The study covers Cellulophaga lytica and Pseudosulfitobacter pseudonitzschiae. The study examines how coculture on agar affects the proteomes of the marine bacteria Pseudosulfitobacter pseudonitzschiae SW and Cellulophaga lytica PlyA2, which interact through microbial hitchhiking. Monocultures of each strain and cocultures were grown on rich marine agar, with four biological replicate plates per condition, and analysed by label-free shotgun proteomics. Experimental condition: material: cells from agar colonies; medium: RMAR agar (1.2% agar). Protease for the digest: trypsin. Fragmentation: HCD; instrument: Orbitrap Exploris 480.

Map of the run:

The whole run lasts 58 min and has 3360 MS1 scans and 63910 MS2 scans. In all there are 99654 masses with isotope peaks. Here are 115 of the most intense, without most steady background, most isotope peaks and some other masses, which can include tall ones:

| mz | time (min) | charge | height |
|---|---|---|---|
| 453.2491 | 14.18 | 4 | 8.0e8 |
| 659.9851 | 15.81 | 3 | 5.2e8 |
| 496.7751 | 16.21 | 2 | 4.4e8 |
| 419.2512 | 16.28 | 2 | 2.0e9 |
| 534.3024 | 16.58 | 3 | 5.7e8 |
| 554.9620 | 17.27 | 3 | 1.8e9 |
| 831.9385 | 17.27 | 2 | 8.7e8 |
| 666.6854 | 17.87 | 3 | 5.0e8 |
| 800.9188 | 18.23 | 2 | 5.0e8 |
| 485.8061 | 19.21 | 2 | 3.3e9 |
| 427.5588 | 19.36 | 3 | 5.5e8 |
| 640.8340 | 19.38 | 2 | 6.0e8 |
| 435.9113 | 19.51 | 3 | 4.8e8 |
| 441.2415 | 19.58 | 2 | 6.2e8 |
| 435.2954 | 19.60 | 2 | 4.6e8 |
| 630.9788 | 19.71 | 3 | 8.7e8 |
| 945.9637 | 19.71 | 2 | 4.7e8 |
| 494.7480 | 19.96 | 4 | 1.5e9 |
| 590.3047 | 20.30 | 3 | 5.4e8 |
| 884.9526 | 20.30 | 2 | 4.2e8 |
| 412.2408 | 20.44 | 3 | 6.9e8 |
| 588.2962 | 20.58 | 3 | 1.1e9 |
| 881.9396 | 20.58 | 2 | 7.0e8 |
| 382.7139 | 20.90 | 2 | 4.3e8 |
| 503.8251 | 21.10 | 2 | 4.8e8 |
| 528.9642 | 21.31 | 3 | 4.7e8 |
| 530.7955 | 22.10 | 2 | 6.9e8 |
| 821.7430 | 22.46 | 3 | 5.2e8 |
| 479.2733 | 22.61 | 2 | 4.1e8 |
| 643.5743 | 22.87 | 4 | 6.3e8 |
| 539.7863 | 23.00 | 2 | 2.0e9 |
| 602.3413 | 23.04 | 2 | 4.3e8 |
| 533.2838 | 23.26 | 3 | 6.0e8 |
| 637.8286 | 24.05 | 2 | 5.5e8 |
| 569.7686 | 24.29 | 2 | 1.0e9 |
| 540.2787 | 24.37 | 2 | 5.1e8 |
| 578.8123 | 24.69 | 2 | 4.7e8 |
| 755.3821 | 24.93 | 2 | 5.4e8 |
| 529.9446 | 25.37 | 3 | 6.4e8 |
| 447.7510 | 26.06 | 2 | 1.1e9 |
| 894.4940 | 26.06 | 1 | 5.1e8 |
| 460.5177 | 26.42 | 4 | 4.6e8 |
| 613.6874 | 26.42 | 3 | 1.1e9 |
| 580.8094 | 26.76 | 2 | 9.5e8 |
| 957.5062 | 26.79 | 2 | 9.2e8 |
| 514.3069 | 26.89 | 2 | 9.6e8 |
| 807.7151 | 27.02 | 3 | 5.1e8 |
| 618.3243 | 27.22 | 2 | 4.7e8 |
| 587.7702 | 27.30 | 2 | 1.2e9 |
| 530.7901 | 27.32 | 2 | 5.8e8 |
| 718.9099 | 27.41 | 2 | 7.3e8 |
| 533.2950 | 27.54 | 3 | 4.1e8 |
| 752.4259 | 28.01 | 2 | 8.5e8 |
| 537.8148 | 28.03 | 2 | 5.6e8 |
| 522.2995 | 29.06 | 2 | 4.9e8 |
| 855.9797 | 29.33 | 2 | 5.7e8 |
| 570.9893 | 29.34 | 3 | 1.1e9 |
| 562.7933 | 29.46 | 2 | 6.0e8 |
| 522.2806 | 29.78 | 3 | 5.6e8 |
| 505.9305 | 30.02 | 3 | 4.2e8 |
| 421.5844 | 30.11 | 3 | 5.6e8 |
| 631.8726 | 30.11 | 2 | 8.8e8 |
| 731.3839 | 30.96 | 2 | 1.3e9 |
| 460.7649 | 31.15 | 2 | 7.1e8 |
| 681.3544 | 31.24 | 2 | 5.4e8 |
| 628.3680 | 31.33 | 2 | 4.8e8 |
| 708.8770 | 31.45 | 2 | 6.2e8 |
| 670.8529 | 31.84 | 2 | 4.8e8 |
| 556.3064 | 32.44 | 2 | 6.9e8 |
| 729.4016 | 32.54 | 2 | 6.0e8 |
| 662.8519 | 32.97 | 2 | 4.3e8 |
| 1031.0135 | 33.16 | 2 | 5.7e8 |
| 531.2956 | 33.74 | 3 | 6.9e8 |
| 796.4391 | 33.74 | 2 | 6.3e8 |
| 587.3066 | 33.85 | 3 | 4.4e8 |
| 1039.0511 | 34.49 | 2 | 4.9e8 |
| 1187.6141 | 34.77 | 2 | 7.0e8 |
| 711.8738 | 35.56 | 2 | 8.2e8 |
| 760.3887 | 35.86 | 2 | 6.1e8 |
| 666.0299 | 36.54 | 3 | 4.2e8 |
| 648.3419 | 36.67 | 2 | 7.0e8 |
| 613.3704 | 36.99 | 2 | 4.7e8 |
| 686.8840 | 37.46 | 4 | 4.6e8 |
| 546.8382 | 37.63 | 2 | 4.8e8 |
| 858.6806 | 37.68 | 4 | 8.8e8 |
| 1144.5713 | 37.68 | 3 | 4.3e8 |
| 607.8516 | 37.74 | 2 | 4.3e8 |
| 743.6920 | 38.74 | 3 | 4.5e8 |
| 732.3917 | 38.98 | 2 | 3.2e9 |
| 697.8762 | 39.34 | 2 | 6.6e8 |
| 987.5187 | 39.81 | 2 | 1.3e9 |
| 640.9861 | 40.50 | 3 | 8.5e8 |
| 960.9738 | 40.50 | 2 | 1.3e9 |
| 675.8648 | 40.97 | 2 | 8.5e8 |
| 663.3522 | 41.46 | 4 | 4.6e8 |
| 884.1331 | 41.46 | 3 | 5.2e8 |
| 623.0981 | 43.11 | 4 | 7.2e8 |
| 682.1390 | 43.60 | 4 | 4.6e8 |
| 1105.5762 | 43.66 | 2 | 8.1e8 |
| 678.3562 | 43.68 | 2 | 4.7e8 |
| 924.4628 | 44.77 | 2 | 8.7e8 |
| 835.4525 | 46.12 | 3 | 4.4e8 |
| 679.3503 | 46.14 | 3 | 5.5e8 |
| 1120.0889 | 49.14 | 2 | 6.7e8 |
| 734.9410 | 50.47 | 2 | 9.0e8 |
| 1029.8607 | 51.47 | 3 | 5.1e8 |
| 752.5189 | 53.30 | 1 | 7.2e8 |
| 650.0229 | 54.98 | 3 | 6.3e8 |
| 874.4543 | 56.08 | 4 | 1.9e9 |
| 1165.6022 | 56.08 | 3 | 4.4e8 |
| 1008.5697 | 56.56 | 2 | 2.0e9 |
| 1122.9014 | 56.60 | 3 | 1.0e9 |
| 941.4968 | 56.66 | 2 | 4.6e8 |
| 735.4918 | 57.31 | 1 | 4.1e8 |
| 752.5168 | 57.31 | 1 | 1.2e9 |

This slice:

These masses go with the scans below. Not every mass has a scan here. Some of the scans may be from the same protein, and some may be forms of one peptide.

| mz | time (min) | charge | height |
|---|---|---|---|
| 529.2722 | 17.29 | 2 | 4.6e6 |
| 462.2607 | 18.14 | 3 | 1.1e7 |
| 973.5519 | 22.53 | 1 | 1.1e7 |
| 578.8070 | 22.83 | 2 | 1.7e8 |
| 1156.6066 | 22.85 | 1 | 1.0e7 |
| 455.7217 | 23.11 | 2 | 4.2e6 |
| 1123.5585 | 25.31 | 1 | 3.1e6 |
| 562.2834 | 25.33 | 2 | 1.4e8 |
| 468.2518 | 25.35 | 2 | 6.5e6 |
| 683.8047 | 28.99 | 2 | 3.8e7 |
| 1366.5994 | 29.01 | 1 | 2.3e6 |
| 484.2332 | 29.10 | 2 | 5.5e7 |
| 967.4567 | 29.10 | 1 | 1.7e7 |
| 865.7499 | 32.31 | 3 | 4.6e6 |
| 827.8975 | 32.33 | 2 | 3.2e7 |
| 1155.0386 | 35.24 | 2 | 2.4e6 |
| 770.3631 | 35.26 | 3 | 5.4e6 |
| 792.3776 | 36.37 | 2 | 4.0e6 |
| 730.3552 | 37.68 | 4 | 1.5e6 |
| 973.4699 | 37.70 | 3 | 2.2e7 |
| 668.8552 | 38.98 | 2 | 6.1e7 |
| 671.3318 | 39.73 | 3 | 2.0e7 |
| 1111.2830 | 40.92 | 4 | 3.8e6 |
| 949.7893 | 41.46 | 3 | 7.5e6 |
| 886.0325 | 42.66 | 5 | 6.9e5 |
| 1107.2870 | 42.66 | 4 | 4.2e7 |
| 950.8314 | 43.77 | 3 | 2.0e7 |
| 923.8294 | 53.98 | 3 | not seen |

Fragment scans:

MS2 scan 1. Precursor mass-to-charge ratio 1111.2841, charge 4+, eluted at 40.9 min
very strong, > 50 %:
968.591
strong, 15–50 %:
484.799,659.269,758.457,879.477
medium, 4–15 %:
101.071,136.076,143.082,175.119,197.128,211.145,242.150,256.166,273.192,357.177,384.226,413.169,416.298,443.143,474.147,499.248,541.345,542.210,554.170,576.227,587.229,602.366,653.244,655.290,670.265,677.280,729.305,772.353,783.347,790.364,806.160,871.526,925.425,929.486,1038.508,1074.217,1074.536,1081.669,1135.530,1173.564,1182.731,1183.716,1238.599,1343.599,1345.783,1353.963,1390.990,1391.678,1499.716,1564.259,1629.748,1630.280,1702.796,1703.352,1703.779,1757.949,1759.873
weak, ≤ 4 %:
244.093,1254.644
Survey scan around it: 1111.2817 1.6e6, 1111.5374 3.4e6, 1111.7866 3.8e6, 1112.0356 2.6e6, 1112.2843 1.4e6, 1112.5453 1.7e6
Assignment: AAIQDDDPVIFMESEQM[Oxidation]YGDKGEVPEGEYTLPLGVADIKR
Probability: 0.45
Next best: AAIQDDDPVIFM[Oxidation]ESEQMYGDKGEVPEGEYTLPLGVADIKR, probability 0.45
The peaks do not settle the modification site.
Peaks accounted for, assuming the first:
Imm-Q 101.071
Imm-Y 136.076
b2 143.082
y1 175.119
internal-PV 197.128
internal-LP 211.145
internal-IQ 242.150
internal-QD 244.093
b3 256.166
internal-IQD 357.177
b4 384.226
internal-PEGE 413.169
y3 416.298
internal-DDDP 443.143
internal-QDDD 474.147
y9++ 484.799
b5 499.248
y10++ 541.345
internal-PEGEY 576.227
y5 602.366
internal-PEGEYT 677.280
b7 729.305
y7 758.457
y8 871.526
y16++ 879.477
b9 925.425
y9 968.591
b10 1038.508
y10 1081.669
y30+++ 1135.530
y11 1182.731
y33+++ 1238.599
y12 1345.783
y30++ 1702.796
y16 1757.949

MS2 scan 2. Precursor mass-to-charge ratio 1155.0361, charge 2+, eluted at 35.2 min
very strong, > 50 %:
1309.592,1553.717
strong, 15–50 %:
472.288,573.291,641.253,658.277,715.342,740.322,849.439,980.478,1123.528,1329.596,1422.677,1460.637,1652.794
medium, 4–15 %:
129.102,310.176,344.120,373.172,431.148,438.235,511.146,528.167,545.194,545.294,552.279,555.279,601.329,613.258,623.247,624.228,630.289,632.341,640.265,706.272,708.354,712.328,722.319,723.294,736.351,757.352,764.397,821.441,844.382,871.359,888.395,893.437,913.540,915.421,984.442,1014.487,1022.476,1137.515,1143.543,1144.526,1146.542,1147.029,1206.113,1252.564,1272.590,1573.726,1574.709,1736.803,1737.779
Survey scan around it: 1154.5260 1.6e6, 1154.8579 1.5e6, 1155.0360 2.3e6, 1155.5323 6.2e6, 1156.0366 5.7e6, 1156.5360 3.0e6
Assignment: KDESIYLMGEEVAEYNGAYK
Probability: 0.99
Next best: none
Peaks accounted for:
y1-H2O 129.102
y2 310.176
b3 373.172
y4 438.235
a5 545.294
y5 552.279
b5-H2O 555.279
b5 573.291
a6 708.354
y6 715.342
y13-NH3++ 722.319
b6 736.351
a7 821.441
y7 844.382
b7 849.439
y8 915.421
b8 980.478
y9 1014.487
y10 1143.543
y11 1272.590
y12 1329.596
y13 1460.637
y14 1573.726
y15 1736.803

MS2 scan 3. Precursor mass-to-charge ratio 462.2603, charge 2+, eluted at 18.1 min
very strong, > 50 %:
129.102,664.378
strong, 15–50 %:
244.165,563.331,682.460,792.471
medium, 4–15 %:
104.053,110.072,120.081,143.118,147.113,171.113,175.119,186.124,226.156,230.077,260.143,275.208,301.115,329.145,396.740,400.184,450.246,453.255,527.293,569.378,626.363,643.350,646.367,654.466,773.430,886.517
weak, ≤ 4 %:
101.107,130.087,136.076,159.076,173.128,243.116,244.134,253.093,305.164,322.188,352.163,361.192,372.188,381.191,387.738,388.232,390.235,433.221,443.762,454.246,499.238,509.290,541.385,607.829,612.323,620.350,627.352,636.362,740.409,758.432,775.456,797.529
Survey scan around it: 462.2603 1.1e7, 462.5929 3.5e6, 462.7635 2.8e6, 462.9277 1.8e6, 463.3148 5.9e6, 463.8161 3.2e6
Assignment: MKTLQFR
Probability: 0.99
Next best: none
Peaks accounted for:
Imm-K 101.107
Imm-M 104.053
Imm-F 120.081
y1 175.119
b2-NH3 243.116
b2 260.143
y2-NH3 305.164
y2 322.188
b3 361.192
y6-H2O++ 387.738
y6++ 396.740
y3-NH3 433.221
y3 450.246
precursor-H2O++ 453.255
y4 563.331
y5-H2O 646.367
y5 664.378
y6 792.471
Likely interfering peptide: VADNVLFVHDKK (3+, m/z 462.26): y1 147.113, b2 171.113, y2 275.208, y3 390.235, b4 400.184, y4 527.293, y5 626.363, y6 773.430, y7 886.517

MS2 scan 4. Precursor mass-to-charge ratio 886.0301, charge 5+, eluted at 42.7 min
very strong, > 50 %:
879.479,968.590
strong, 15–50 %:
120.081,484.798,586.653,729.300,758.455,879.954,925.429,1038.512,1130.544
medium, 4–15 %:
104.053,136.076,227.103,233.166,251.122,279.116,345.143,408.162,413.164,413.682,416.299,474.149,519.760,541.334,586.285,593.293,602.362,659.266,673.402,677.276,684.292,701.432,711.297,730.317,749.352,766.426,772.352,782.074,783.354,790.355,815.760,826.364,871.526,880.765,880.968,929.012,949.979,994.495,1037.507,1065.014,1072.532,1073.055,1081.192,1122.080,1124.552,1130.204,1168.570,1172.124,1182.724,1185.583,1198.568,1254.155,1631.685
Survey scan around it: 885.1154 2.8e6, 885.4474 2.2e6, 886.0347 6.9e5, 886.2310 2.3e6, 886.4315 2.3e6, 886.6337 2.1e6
Assignment: AAIQDDDPVIFMESEQMYGDKGEVPEGEYTLPLGVADIKR
Probability: 0.99
Next best: none
Peaks accounted for:
Imm-M 104.053
Imm-F 120.081
Imm-Y 136.076
internal-PE 227.103
internal-FM-CO 251.122
internal-FM 279.116
internal-SEQ 345.143
internal-FME 408.162
y3 416.299
internal-QDDD 474.149
y9++ 484.798
y10++ 541.334
y16+++ 586.653
y5 602.362
y12++ 673.402
internal-PEGEYT 677.276
y6 701.432
b7-H2O 711.297
b7 729.300
y7 758.455
y14++ 766.426
b8 826.364
y16++ 879.479
b9 925.429
y17++ 929.012
y9 968.590
y27+++ 994.495
y28+++ 1037.507
b10 1038.512
y29+++ 1081.192
y30+++ 1130.204
y30+++ M+1 1130.544
y22++ 1172.124
y11 1182.724
b11 1185.583

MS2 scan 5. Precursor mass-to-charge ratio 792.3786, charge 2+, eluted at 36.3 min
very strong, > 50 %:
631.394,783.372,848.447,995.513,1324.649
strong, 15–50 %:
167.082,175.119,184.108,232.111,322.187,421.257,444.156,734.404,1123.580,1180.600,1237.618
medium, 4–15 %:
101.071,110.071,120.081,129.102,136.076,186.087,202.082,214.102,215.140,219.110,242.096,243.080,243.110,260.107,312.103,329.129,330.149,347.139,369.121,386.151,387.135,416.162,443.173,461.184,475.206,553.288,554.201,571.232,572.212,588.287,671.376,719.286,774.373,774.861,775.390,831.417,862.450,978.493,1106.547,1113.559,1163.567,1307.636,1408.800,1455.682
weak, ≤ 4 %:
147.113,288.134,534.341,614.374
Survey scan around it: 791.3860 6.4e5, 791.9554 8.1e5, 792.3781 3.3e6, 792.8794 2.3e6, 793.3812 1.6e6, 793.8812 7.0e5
Assignment: QMSGGQFNCPIVFR
Probability: 0.90
Next best: none
Peaks accounted for:
a1 101.071
Imm-F 120.081
y1 175.119
internal-GQ 186.087
internal-SGG 202.082
a2 232.111
b2-H2O 242.096
b2-NH3 243.080
internal-GGQ 243.110
b2 260.107
y2 322.187
b3-H2O 329.129
b3 347.139
b4-H2O 386.151
b4-NH3 387.135
y3 421.257
b5-H2O 443.173
b5-NH3 444.156
b5 461.184
y4 534.341
b6-H2O 571.232
b6-NH3 572.212
y5-NH3 614.374
y5 631.394
b7-NH3 719.286
y6 734.404
precursor-H2O++ 783.372
y7-NH3 831.417
y7 848.447
y8-NH3 978.493
y8 995.513
y9-NH3 1106.547
y9 1123.580
y10-NH3 1163.567
y10 1180.600
y11 1237.618
y12 1324.649
y13 1455.682

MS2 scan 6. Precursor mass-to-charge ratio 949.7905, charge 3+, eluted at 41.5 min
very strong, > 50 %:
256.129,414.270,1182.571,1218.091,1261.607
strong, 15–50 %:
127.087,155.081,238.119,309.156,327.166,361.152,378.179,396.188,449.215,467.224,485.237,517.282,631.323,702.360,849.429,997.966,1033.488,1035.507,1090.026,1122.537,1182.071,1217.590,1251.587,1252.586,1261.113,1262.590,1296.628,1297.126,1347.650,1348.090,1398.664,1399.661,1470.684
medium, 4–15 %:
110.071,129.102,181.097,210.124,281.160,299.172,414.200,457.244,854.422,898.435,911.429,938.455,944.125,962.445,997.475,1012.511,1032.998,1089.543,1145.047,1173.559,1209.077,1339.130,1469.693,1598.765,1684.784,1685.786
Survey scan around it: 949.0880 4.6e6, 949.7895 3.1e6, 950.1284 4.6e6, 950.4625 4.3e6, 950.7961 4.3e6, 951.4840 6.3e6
Assignment: GPTASAGQLAATHSQAFESWFANCPGLK
Probability: 0.90
Next best: none
Peaks accounted for:
Imm-H 110.071
a2 127.087
y1-H2O 129.102
b2 155.081
b3-H2O 238.119
b3 256.129
a4 299.172
b4-H2O 309.156
b4 327.166
b5-H2O 396.188
b5 414.200
y4 414.270
a6 457.244
b6-H2O 467.224
b6 485.237
y5 517.282
y6 631.323
y7 702.360
y8 849.429
b10 854.422
y26+++ 898.435
y16++ 911.429
precursor-NH3+++ 944.125
y18++ 997.475
y19++ 1032.998
y9 1035.507
y20++ 1089.543
y10 1122.537
y21-NH3++ 1145.047
y22-NH3++ 1173.559
y22++ 1182.071
y22++ M+1 1182.571
y23-NH3++ 1209.077
y23++ 1217.590
y11 1251.587
y24-NH3++ 1252.586
y24++ 1261.113
y25++ 1296.628
y25++ M+1 1297.126
y12 1398.664
y12 M+1 1399.661
y13 1469.693
y13 M+1 1470.684
y15 1684.784
y15 M+1 1685.786

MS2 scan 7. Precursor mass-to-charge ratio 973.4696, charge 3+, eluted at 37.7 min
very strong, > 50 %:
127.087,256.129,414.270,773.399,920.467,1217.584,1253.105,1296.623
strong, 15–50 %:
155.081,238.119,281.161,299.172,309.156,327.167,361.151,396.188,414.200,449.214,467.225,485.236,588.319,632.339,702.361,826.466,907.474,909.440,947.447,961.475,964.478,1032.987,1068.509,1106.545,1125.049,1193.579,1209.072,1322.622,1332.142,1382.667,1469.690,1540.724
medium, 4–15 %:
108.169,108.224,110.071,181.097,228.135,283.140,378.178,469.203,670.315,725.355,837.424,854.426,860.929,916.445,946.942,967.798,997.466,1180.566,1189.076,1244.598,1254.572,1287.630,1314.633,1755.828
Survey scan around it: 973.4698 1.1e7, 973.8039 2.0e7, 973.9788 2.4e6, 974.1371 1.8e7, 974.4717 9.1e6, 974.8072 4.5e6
Compared with scan 6, this peptide measures about 71.04 Da heavier. Recurring here: scan 6's b2, b3, b4, b5, b6 and y4. Shifted by that mass: scan 6's y5 to 588.319, y6 to 702.361, y7 to 773.399, y8 to 920.467, y9 to 1106.545.
Assignment: GPTASAGQLAATHSQAFESWFANC[+71.0371]PGLK
Probability: 0.90
Next best: none
Peaks accounted for:
Imm-H 110.071
a2 127.087
b2 155.081
a3 228.135
b3-H2O 238.119
b3 256.129
a4 299.172
b4-H2O 309.156
b4 327.167
b5-H2O 396.188
b5 414.200
y4 414.270
b6-H2O 467.225
b6 485.236
y5 588.319
b8 670.315
y6 702.361
b16++ 725.355
y7 773.399
y8 920.467
y16++ 946.942
y16++ M+1 947.447
precursor-NH3+++ 967.798
y17++ 997.466
y18++ 1032.987
y19++ 1068.509
y9 1106.545
y20++ 1125.049
y21-NH3++ 1180.566
y21++ 1189.076
y10 1193.579
y22-NH3++ 1209.072
y22++ 1217.584
y23-NH3++ 1244.598
y23++ 1253.105
y24++ 1296.623
y11 1322.622
y25++ 1332.142
y26++ 1382.667
y12 1469.690
y13 1540.724
y15 1755.828

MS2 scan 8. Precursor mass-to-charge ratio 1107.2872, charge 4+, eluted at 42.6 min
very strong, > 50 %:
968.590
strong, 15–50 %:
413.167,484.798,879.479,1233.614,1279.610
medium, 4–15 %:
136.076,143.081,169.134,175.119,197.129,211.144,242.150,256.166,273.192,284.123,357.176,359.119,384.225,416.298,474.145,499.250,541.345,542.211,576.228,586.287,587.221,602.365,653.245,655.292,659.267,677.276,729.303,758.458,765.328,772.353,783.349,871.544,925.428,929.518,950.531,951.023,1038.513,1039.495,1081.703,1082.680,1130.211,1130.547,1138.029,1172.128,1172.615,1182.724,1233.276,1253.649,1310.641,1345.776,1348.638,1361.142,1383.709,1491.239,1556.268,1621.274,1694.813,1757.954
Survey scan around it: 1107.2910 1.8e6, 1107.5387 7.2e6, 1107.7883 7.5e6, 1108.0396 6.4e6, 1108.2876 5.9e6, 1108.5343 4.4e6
The same neutral mass as scan 4, at another charge and at about the same time. Recurring here: scan 4's y7, y9, y9++, y10++, y11, y16++, y22++ and y30+++.
Assignment: AAIQDDDPVIFMESEQMYGDKGEVPEGEYTLPLGVADIKR
Probability: 0.99
Next best: none
Peaks accounted for:
Imm-Y 136.076
b2 143.081
internal-PV-CO 169.134
y1 175.119
internal-PV 197.129
internal-LP 211.144
internal-IQ 242.150
b3 256.166
internal-PEG 284.123
internal-IQD 357.176
internal-QDD 359.119
b4 384.225
internal-PEGE 413.167
y3 416.298
internal-QDDD 474.145
y9++ 484.798
b5 499.250
y10++ 541.345
internal-PEGEY 576.228
y5 602.365
internal-PEGEYT 677.276
b7 729.303
y7 758.458
y8 871.544
y16++ 879.479
b9 925.428
y9 968.590
b10 1038.513
y30+++ 1130.211
y30+++ M+1 1130.547
y22++ 1172.128
y11 1182.724
y33+++ 1233.276
y33+++ M+1 1233.614
y23++ 1253.649
y24-NH3++ 1310.641
y12 1345.776
y27++ 1491.239
y29++ 1621.274
y30++ 1694.813
y16 1757.954

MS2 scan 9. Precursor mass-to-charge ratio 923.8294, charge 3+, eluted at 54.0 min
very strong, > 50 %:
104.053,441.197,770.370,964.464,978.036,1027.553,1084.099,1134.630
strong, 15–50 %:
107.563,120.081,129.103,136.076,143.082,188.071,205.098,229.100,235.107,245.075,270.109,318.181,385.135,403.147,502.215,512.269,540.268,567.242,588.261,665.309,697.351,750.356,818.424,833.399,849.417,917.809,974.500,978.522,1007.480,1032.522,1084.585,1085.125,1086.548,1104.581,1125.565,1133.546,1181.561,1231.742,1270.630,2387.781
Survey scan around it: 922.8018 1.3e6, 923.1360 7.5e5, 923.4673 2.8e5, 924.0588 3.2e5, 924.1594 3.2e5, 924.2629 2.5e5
Assignment: EGTDVTIVSFGKIIKEAYTAADELAK
Probability: 0.90
Next best: none
Peaks accounted for:
Imm-F 120.081
y1-H2O 129.103
Imm-Y 136.076
b3-H2O 270.109
b4-H2O 385.135
b4 403.147
b5 502.215
y8 818.424
precursor-H2O+++ 917.809
y9-NH3 964.464
y18++ 978.036
y19++ 1027.553
y20++ 1084.099
y21++ 1134.630
y11 1181.561

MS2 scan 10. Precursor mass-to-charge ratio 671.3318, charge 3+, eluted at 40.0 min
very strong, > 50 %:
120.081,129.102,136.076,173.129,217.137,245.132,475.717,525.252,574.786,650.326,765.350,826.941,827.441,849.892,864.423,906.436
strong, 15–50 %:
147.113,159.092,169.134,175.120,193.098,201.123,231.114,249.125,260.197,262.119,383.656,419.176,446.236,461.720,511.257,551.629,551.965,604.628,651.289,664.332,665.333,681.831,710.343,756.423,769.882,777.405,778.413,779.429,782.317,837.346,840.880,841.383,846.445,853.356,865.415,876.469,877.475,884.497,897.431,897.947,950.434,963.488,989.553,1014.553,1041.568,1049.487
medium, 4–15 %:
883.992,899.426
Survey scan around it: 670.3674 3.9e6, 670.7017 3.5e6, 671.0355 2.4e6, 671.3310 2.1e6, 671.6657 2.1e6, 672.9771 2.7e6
Assignment: TLQFREAIAEAMSEEMR
Probability: 0.60
Next best: none
Peaks accounted for:
Imm-F 120.081
y1 175.120
y5 651.289
precursor-H2O+++ 665.333
y6 782.317
b7 846.445
y7 853.356
y15++ 899.426

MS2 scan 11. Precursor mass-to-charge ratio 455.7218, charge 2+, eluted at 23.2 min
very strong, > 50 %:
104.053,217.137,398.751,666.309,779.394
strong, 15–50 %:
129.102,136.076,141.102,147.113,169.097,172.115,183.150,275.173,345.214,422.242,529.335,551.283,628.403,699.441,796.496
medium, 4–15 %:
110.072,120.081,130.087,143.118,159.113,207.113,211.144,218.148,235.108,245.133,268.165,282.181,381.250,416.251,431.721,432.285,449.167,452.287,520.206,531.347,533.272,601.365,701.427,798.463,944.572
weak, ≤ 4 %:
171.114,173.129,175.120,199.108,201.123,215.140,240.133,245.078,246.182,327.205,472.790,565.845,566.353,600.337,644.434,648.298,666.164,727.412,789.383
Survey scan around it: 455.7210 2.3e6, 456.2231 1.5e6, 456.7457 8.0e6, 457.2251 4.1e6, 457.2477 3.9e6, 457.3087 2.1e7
Assignment: MLDEFGAK
Probability: 0.99
Next best: none
Peaks accounted for:
Imm-M 104.053
Imm-F 120.081
y1-H2O 129.102
y1-NH3 130.087
y1 147.113
y2-NH3 201.123
a2 217.137
y2 218.148
internal-DE 245.078
b2 245.133
y3 275.173
y4 422.242
internal-DEFG 449.167
y5-H2O 533.272
y5 551.283
y6-H2O 648.298
y6 666.309
y7 779.394

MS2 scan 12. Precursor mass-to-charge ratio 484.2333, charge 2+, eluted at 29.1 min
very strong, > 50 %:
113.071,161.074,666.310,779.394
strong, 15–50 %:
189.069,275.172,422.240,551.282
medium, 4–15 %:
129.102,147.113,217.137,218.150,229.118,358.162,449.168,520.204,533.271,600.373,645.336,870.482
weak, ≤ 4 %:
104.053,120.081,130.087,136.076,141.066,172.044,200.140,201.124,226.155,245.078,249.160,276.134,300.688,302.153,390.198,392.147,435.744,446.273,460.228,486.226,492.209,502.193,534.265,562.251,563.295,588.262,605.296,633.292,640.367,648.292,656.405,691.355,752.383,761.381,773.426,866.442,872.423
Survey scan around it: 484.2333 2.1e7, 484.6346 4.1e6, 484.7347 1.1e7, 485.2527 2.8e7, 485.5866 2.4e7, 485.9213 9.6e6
Against scan 11, this peptide measures about 57.02 Da heavier. Recurring here: that scan's y1, y2, y3, y4, y5, y6 and y7. Shifted by that mass: scan 11's b2 to 302.153 (b3 here).
Assignment: GMLDEFGAK
Probability: 0.99
Next best: none
Peaks accounted for:
Imm-M 104.053
Imm-F 120.081
y1-H2O 129.102
y1-NH3 130.087
y1 147.113
a2 161.074
b2 189.069
y2-H2O 200.140
y2-NH3 201.124
y2 218.150
internal-LD 229.118
internal-DE 245.078
y3 275.172
internal-FGA 276.134
b3 302.153
internal-LDE 358.162
y7++ 390.198
internal-DEF 392.147
y4 422.240
internal-DEFG 449.168
y5-H2O 533.271
y5 551.282
y6 666.310
y7-H2O 761.381
y7 779.394

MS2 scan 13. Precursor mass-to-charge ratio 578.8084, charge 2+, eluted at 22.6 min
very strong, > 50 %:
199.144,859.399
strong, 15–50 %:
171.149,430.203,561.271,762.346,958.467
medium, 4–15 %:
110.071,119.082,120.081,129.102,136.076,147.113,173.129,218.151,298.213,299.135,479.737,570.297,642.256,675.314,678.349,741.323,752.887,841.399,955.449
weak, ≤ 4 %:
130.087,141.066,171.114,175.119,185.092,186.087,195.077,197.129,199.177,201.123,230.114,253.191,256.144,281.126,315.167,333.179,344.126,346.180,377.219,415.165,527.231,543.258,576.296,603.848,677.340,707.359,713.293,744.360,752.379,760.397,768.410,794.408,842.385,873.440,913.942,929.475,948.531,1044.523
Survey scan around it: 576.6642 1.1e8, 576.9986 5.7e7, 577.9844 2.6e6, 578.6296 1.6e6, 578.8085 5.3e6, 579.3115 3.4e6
Assignment: VVVPSNPMDAK
Probability: 0.99
Next best: none
Peaks accounted for:
y1-H2O 129.102
y1-NH3 130.087
y1 147.113
a2 171.149
internal-PS 185.092
internal-VP 197.129
b2 199.144
y2-NH3 201.123
y2 218.151
internal-PSN-H2O 281.126
b3 298.213
internal-PSN 299.135
y3-H2O 315.167
y3 333.179
internal-PMD 344.126
internal-PMDA 415.165
y8++ 430.203
y9++ 479.737
internal-PSNPM 527.231
y5-H2O 543.258
y5 561.271
precursor-NH3++ 570.297
internal-PSNPMD 642.256
y6 675.314
y7 762.346
y8 859.399
y9 958.467

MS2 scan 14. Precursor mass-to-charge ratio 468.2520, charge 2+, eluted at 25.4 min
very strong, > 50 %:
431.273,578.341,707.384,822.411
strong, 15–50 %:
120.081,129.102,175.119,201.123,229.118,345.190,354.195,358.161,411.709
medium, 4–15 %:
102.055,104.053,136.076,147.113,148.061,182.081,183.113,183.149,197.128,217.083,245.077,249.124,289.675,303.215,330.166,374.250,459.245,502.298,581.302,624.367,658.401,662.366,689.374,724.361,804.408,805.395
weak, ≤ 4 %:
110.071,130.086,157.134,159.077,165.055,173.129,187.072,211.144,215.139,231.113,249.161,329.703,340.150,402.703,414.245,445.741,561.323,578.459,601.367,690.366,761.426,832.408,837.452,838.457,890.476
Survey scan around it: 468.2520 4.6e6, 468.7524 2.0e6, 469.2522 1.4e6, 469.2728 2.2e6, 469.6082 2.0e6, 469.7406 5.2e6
Assignment: LDEFGAKR
Probability: 0.99
Next best: none
Peaks accounted for:
Imm-E 102.055
Imm-F 120.081
y1 175.119
a2 201.123
internal-DE-CO 217.083
b2 229.118
internal-DE 245.077
y5++ 289.675
y2 303.215
a3 330.166
b3-H2O 340.150
y6-H2O++ 345.190
y6++ 354.195
b3 358.161
y3 374.250
y7-H2O++ 402.703
y7++ 411.709
y4-NH3 414.245
y4 431.273
precursor-H2O++ 459.245
y5 578.341
y6-H2O 689.374
y6 707.384
y7-H2O 804.408
y7 822.411

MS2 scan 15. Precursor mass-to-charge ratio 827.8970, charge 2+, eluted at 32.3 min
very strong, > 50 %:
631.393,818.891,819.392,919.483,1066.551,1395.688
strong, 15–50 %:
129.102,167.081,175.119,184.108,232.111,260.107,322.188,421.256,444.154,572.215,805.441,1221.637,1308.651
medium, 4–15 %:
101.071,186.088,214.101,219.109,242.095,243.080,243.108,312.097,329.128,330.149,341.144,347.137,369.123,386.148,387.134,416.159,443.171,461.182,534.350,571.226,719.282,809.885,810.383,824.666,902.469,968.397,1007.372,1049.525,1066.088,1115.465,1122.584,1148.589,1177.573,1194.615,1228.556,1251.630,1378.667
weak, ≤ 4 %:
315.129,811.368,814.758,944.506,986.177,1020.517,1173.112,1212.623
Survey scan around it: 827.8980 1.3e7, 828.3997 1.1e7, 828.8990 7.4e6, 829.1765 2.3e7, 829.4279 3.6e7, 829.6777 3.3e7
Against scan 5, the neutral mass is about 71.04 Da heavier. Recurring here: that scan's b2, b3, b5, y1, y2, y3 and y5. Moved by the same mass: that scan's y6 to 805.441, y7 to 919.483, y8 to 1066.551, y9 to 1194.615, y10 to 1251.630.
Assignment: QMSGGQFNC[+71.0371]PIVFR
Probability: 0.90
Next best: none
Peaks accounted for:
a1 101.071
y1 175.119
internal-GQ 186.088
a2 232.111
b2-H2O 242.095
b2-NH3 243.080
internal-GGQ 243.108
b2 260.107
y2 322.188
b3-H2O 329.128
b3 347.137
b4-H2O 386.148
b4-NH3 387.134
y3 421.256
b5-H2O 443.171
b5-NH3 444.154
b5 461.182
b6-H2O 571.226
b6-NH3 572.215
y5 631.393
b7-NH3 719.282
y6 805.441
precursor-H2O++ 818.891
precursor-H2O++ M+1 819.392
y7 919.483
b9-NH3 1007.372
y8-NH3 1049.525
y8 1066.551
y9-NH3 1177.573
y9 1194.615
y10 1251.630
y11 1308.651
y12-NH3 1378.667
y12 1395.688

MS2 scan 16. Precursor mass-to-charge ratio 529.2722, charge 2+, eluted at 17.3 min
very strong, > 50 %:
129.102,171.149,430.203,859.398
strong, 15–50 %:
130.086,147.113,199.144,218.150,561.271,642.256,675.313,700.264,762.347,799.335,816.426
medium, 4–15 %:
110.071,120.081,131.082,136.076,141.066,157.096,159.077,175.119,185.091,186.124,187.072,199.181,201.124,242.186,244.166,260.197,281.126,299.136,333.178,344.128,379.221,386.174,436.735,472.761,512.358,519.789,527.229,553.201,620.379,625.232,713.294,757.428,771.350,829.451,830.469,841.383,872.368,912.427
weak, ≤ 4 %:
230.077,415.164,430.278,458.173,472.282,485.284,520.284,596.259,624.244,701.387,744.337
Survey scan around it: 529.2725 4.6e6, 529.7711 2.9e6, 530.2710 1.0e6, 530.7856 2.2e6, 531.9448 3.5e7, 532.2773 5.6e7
Relative to scan 13, this peptide measures about 99.07 Da lighter. Recurring here: scan 13's y1, y2, y3, y5, y6, y7, y8 and y8++.
Assignment: VVPSNPMDAK
Probability: 0.99
Next best: none
Peaks accounted for:
y1-H2O 129.102
y1-NH3 130.086
y1 147.113
internal-PS-CO 157.096
internal-DA-CO 159.077
a2 171.149
internal-PS 185.091
internal-DA 187.072
b2 199.144
y2-NH3 201.124
y2 218.150
internal-PSN-H2O 281.126
internal-PSN 299.136
y3 333.178
internal-PMD 344.128
internal-PMDA 415.164
y8++ 430.203
internal-NPMD 458.173
internal-PSNPM 527.229
y5 561.271
internal-PSNPMD 642.256
y6 675.313
y7-H2O 744.337
y7 762.347
y8-H2O 841.383
y8 859.398

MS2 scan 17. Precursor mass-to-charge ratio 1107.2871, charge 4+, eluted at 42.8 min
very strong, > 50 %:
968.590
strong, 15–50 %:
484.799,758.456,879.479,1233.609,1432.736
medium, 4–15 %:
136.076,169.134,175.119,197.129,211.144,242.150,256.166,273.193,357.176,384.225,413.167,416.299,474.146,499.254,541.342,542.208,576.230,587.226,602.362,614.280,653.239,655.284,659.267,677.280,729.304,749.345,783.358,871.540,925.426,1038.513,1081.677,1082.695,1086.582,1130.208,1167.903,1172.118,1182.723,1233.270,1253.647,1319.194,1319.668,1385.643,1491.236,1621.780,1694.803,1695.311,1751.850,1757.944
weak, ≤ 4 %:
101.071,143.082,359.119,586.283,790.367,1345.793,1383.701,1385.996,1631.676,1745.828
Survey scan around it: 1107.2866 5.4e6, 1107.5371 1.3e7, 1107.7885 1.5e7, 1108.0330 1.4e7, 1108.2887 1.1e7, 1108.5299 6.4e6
The same precursor as scan 8 and at about the same time. Recurring here: scan 8's y16, y16++, y22++, y23++, y27++, y30++, y30+++ and y33+++.
Assignment: AAIQDDDPVIFMESEQMYGDKGEVPEGEYTLPLGVADIKR
Probability: 0.99
Next best: none
Peaks accounted for:
Imm-Q 101.071
Imm-Y 136.076
b2 143.082
internal-PV-CO 169.134
y1 175.119
internal-PV 197.129
internal-LP 211.144
internal-IQ 242.150
b3 256.166
internal-IQD 357.176
internal-QDD 359.119
b4 384.225
internal-PEGE 413.167
y3 416.299
internal-QDDD 474.146
y9++ 484.799
b5 499.254
y10++ 541.342
internal-PEGEY 576.230
a6 586.283
y5 602.362
b6 614.280
internal-PEGEYT 677.280
b7 729.304
y7 758.456
y8 871.540
y16++ 879.479
b9 925.426
y9 968.590
b10 1038.513
y10 1081.677
y30+++ 1130.208
y31+++ 1167.903
y22++ 1172.118
y11 1182.723
y33+++ 1233.270
y33+++ M+1 1233.609
y23++ 1253.647
y12 1345.793
y27++ 1491.236
y30++ 1694.803
y30++ M+1 1695.311
y16 1757.944

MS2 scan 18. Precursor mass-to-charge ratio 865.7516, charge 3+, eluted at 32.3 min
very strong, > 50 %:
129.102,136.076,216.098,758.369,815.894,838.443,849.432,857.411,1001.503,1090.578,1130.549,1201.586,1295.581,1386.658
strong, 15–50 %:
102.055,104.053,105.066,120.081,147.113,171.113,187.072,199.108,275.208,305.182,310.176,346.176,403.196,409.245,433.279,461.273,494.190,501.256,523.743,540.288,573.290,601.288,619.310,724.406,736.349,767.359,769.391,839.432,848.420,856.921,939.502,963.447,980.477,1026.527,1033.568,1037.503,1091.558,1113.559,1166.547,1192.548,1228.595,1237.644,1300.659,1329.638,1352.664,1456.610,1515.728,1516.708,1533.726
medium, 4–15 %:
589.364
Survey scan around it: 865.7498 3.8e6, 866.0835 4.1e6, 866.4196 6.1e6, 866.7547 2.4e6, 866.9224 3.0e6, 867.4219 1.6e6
Relative to scan 2, this peptide measures about 286.18 Da heavier. The peaks in common include scan 2's b5, b6, b7 and b8. Moved by the same mass: that scan's y4 to 724.406 (y7 here), y5 to 838.443 (y8 here), y6 to 1001.503 (y9 here), y7 to 1130.549 (y10 here), y8 to 1201.586 (y11 here).
Assignment: KDESIYLMGEEVAEYNGAYKASK
Probability: 0.99
Next best: none
Peaks accounted for:
Imm-E 102.055
Imm-M 104.053
y1-H2O 129.102
Imm-Y 136.076
y1 147.113
y3 305.182
y4 433.279
y9++ 501.256
b5 573.290
y11++ 601.288
y7 724.406
b6 736.349
y8 838.443
b7 849.432
b8-NH3 963.447
b8 980.477
y9 1001.503
b9 1037.503
y10 1130.549
b10 1166.547
y11 1201.586
b11 1295.581
y12 1300.659
Likely interfering peptide: TPFGTDSSGLTQMVYK (2+, m/z 866.42): b2 199.108, y2 310.176, b3 346.176, b4 403.196, y3 409.245, y4 540.288, y6 769.391, y8 939.502, y9 1026.527, y10 1113.559, b12 1192.548, y11 1228.595, y12 1329.638, y13 1386.658, y14 1533.726

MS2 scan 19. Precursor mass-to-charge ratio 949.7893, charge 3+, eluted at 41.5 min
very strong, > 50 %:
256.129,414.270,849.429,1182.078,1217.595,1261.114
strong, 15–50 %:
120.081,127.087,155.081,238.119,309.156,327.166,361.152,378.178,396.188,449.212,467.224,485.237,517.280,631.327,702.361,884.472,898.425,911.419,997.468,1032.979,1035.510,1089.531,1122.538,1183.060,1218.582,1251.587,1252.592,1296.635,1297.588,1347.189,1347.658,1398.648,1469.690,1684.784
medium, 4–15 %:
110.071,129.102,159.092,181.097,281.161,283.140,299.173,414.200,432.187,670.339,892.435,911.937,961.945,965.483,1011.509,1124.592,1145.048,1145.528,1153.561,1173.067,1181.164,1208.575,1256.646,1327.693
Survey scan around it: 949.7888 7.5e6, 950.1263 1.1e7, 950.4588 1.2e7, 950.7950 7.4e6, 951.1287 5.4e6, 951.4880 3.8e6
Same precursor as scan 6 and at about the same time. Shared peaks include scan 6's y16++, y18++, y19++, y20++, y22++, y23++, y24++ and y25++.
Assignment: GPTASAGQLAATHSQAFESWFANCPGLK
Probability: 0.90
Next best: none
Peaks accounted for:
Imm-H 110.071
Imm-F 120.081
a2 127.087
y1-H2O 129.102
b2 155.081
Imm-W 159.092
b3-H2O 238.119
b3 256.129
a4 299.173
b4-H2O 309.156
b4 327.166
b5-H2O 396.188
b5 414.200
y4 414.270
b6-H2O 467.224
b6 485.237
y5 517.280
y6 631.327
y7 702.361
y8 849.429
b19-NH3++ 898.425
y16++ 911.419
y17++ 961.945
y18++ 997.468
y19++ 1032.979
y9 1035.510
y20++ 1089.531
y10 1122.538
y21-NH3++ 1145.048
y21++ 1153.561
y22-H2O++ 1173.067
y22++ 1182.078
y23-H2O++ 1208.575
y23++ 1217.595
y11 1251.587
y24-NH3++ 1252.592
y24++ 1261.114
y25++ 1296.635
y12 1398.648
y13 1469.690
y15 1684.784

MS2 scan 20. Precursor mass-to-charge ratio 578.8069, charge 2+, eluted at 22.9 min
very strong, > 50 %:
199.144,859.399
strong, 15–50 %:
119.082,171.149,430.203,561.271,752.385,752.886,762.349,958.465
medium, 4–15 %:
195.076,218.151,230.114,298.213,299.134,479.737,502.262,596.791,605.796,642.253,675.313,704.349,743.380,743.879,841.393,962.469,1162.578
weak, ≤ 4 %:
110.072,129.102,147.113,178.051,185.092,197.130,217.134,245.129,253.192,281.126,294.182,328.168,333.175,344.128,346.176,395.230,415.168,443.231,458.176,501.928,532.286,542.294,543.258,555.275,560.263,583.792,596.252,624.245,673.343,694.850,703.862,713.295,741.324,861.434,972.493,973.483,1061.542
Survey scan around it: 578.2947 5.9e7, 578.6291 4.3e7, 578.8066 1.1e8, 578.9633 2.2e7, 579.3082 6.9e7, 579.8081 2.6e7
Same precursor as scan 13 and at about the same time. The peaks in common include scan 13's y3, y5, y6, y7, y8, y8++, y9 and y9++.
Assignment: VVVPSNPMDAK
Probability: 0.99
Next best: none
Peaks accounted for:
y1-H2O 129.102
y1 147.113
a2 171.149
internal-PS 185.092
internal-VP 197.130
b2 199.144
y2 218.151
internal-PSN-H2O 281.126
b3 298.213
internal-PSN 299.134
y3 333.175
internal-PMD 344.128
internal-PMDA 415.168
y8++ 430.203
y9++ 479.737
y5-H2O 543.258
y5 561.271
internal-PSNPMD 642.253
y6 675.313
y7 762.349
y8-H2O 841.393
y8 859.399
y9 958.465

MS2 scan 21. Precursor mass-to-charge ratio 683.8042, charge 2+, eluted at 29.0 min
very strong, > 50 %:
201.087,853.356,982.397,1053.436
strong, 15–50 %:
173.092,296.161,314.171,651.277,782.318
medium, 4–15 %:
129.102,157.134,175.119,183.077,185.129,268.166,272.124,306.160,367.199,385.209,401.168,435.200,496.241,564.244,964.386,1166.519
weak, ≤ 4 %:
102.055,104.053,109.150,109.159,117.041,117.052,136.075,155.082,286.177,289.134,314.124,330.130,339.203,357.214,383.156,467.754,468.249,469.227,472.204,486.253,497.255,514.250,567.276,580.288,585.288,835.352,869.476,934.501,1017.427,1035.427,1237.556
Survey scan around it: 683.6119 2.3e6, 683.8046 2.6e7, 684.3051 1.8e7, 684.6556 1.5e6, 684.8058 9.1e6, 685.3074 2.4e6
Assignment: EAIAEAMSEEMR
Probability: 0.99
Next best: none
Peaks accounted for:
a1 102.055
Imm-M 104.053
internal-AI-CO 157.134
a2 173.092
y1 175.119
b2-H2O 183.077
internal-AI 185.129
b2 201.087
internal-AEA 272.124
a3 286.177
y2-NH3 289.134
b3-H2O 296.161
y2 306.160
b3 314.171
a4 357.214
b4-H2O 367.199
b4 385.209
y3 435.200
a5 486.253
b5-H2O 496.241
b5 514.250
y4 564.244
b6-H2O 567.276
b6 585.288
y5 651.277
y6 782.318
y7-H2O 835.352
y7 853.356
y8-H2O 964.386
y8 982.397
y9-H2O 1035.427
y9 1053.436
y10 1166.519
y11 1237.556

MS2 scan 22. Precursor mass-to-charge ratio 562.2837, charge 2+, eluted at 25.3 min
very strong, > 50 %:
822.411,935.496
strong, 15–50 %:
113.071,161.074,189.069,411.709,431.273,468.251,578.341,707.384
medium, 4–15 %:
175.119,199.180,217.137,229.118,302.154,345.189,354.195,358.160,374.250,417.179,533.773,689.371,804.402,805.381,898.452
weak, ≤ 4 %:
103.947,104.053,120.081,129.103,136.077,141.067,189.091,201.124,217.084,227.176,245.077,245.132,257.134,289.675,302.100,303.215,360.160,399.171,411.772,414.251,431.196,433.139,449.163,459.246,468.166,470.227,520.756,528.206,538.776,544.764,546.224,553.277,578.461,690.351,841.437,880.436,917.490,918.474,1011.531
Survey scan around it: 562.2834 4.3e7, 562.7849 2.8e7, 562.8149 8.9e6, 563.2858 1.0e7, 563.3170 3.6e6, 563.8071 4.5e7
Relative to scan 12, this peptide measures about 156.10 Da heavier. The peaks in common include scan 12's b2 and b3. Moved by the same mass: that scan's y1 to 303.215 (y2 here), y2 to 374.250 (y3 here), y3 to 431.273 (y4 here), y4 to 578.341 (y5 here), y5 to 707.384 (y6 here).
Assignment: GMLDEFGAKR
Probability: 0.99
Next best: none
Peaks accounted for:
Imm-M 104.053
Imm-F 120.081
a2 161.074
y1 175.119
b2 189.069
internal-LD-CO 201.124
internal-DE-CO 217.084
internal-ML-CO 217.137
internal-LD 229.118
internal-DE 245.077
internal-ML 245.132
y5++ 289.675
b3 302.154
y2 303.215
y6-H2O++ 345.189
y6++ 354.195
internal-LDE 358.160
internal-MLD 360.160
y3 374.250
b4-H2O 399.171
y7++ 411.709
y4-NH3 414.251
b4 417.179
y4 431.273
y8-H2O++ 459.246
y8++ 468.251
y9++ 533.773
b5 546.224
precursor-H2O++ 553.277
y5 578.341
y6-H2O 689.371
y6-NH3 690.351
y6 707.384
y7-H2O 804.402
y7-NH3 805.381
y7 822.411
y8-H2O 917.490
y8-NH3 918.474
y8 935.496

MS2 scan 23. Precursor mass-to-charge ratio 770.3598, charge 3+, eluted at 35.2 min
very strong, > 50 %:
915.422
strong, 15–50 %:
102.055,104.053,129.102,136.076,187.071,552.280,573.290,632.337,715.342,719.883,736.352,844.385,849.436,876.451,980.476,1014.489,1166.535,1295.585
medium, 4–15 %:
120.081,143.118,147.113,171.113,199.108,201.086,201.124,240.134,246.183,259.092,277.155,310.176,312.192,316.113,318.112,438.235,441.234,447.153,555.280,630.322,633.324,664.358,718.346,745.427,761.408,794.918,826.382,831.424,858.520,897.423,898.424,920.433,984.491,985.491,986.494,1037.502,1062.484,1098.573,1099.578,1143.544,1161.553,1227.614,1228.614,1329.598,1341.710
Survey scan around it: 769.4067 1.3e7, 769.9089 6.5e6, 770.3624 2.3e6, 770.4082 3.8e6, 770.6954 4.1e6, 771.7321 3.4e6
The same neutral mass as scan 2, at another charge and at about the same time. Recurring here: that scan's y4, y5, y6, y7, y8, y9, y10 and y12.
Assignment: KDESIYLMGEEVAEYNGAYK
Probability: 0.99
Next best: none
Peaks accounted for:
Imm-E 102.055
Imm-M 104.053
y1-H2O 129.102
Imm-Y 136.076
internal-VA-CO 143.118
y1 147.113
internal-VA 171.113
internal-GE 187.071
internal-AE 201.086
internal-SI 201.124
internal-EE 259.092
internal-IY 277.155
y2 310.176
internal-GEE 316.113
internal-MGE 318.112
y4 438.235
internal-MGEE 447.153
y5 552.280
b5-H2O 555.280
b5 573.290
y6 715.342
b6-H2O 718.346
b6 736.352
y7-H2O 826.382
b7-H2O 831.424
y7 844.385
b7 849.436
y8 915.422
b8 980.476
y9 1014.489
b9 1037.502
y10 1143.544
b10 1166.535
b11 1295.585
y12 1329.598

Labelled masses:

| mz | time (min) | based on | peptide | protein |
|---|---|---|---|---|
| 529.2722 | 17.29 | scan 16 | VVPSNPMDAK | Pyruvate dehydrogenase (Acetyl-transferring) (F0RD77) |
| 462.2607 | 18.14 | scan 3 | MKTLQFR | Pyruvate dehydrogenase (Acetyl-transferring) (F0RD77) |
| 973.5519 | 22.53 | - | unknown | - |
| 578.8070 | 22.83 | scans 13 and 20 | VVVPSNPMDAK | Pyruvate dehydrogenase (Acetyl-transferring) (F0RD77) |
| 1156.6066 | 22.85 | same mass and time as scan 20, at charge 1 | VVVPSNPMDAK | Pyruvate dehydrogenase (Acetyl-transferring) (F0RD77) |
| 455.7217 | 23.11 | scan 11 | MLDEFGAK | Pyruvate dehydrogenase (Acetyl-transferring) (F0RD77) |
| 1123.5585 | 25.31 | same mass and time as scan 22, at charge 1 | GMLDEFGAKR | Pyruvate dehydrogenase (Acetyl-transferring) (F0RD77) |
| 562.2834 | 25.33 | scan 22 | GMLDEFGAKR | Pyruvate dehydrogenase (Acetyl-transferring) (F0RD77) |
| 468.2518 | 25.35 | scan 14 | LDEFGAKR | Pyruvate dehydrogenase (Acetyl-transferring) (F0RD77) |
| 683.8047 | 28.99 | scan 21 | EAIAEAMSEEMR | Pyruvate dehydrogenase (Acetyl-transferring) (F0RD77) |
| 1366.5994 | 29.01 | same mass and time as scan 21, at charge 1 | EAIAEAMSEEMR | Pyruvate dehydrogenase (Acetyl-transferring) (F0RD77) |
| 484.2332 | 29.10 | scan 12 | GMLDEFGAK | Pyruvate dehydrogenase (Acetyl-transferring) (F0RD77) |
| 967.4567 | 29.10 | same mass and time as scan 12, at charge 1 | GMLDEFGAK | Pyruvate dehydrogenase (Acetyl-transferring) (F0RD77) |
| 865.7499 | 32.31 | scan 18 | KDESIYLMGEEVAEYNGAYKASK | Pyruvate dehydrogenase (Acetyl-transferring) (F0RD77) |
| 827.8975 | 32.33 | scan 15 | QMSGGQFNC[+71.0371]PIVFR | Pyruvate dehydrogenase (Acetyl-transferring) (F0RD77) |
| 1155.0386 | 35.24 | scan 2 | KDESIYLMGEEVAEYNGAYK | Pyruvate dehydrogenase (Acetyl-transferring) (F0RD77) |
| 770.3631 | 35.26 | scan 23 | KDESIYLMGEEVAEYNGAYK | Pyruvate dehydrogenase (Acetyl-transferring) (F0RD77) |
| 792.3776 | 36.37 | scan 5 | QMSGGQFNCPIVFR | Pyruvate dehydrogenase (Acetyl-transferring) (F0RD77) |
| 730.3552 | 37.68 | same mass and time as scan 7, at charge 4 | GPTASAGQLAATHSQAFESWFANC[+71.0371]PGLK | Pyruvate dehydrogenase (Acetyl-transferring) (F0RD77) |
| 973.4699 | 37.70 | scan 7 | GPTASAGQLAATHSQAFESWFANC[+71.0371]PGLK | Pyruvate dehydrogenase (Acetyl-transferring) (F0RD77) |
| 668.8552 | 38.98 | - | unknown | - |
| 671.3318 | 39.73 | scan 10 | TLQFREAIAEAMSEEMR (uncertain) | Pyruvate dehydrogenase (Acetyl-transferring) (F0RD77), if the peptide is right |
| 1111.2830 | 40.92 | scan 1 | AAIQDDDPVIFMESEQM[Oxidation]YGDKGEVPEGEYTLPLGVADIKR (site uncertain) | Pyruvate dehydrogenase (Acetyl-transferring) (F0RD77) |
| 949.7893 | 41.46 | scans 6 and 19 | GPTASAGQLAATHSQAFESWFANCPGLK | Pyruvate dehydrogenase (Acetyl-transferring) (F0RD77) |
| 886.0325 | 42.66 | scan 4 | AAIQDDDPVIFMESEQMYGDKGEVPEGEYTLPLGVADIKR | Pyruvate dehydrogenase (Acetyl-transferring) (F0RD77) |
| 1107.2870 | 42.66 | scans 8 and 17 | AAIQDDDPVIFMESEQMYGDKGEVPEGEYTLPLGVADIKR | Pyruvate dehydrogenase (Acetyl-transferring) (F0RD77) |
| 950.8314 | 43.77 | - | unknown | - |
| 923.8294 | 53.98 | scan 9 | EGTDVTIVSFGKIIKEAYTAADELAK | Pyruvate dehydrogenase (Acetyl-transferring) (F0RD77) |

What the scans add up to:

- Scans 1, 2, 3, 4, 5, 6, 7, 8, 9, 11, 12, 13, 14, 15, 16, 17, 18, 19, 20, 21, 22 and 23: 14 peptides of Pyruvate dehydrogenase (Acetyl-transferring) (Celly_1956, F0RD77). These scans cover residues 1-52, 103-155 and 160-225 of its 325 residues. Scan 10 may belong here too.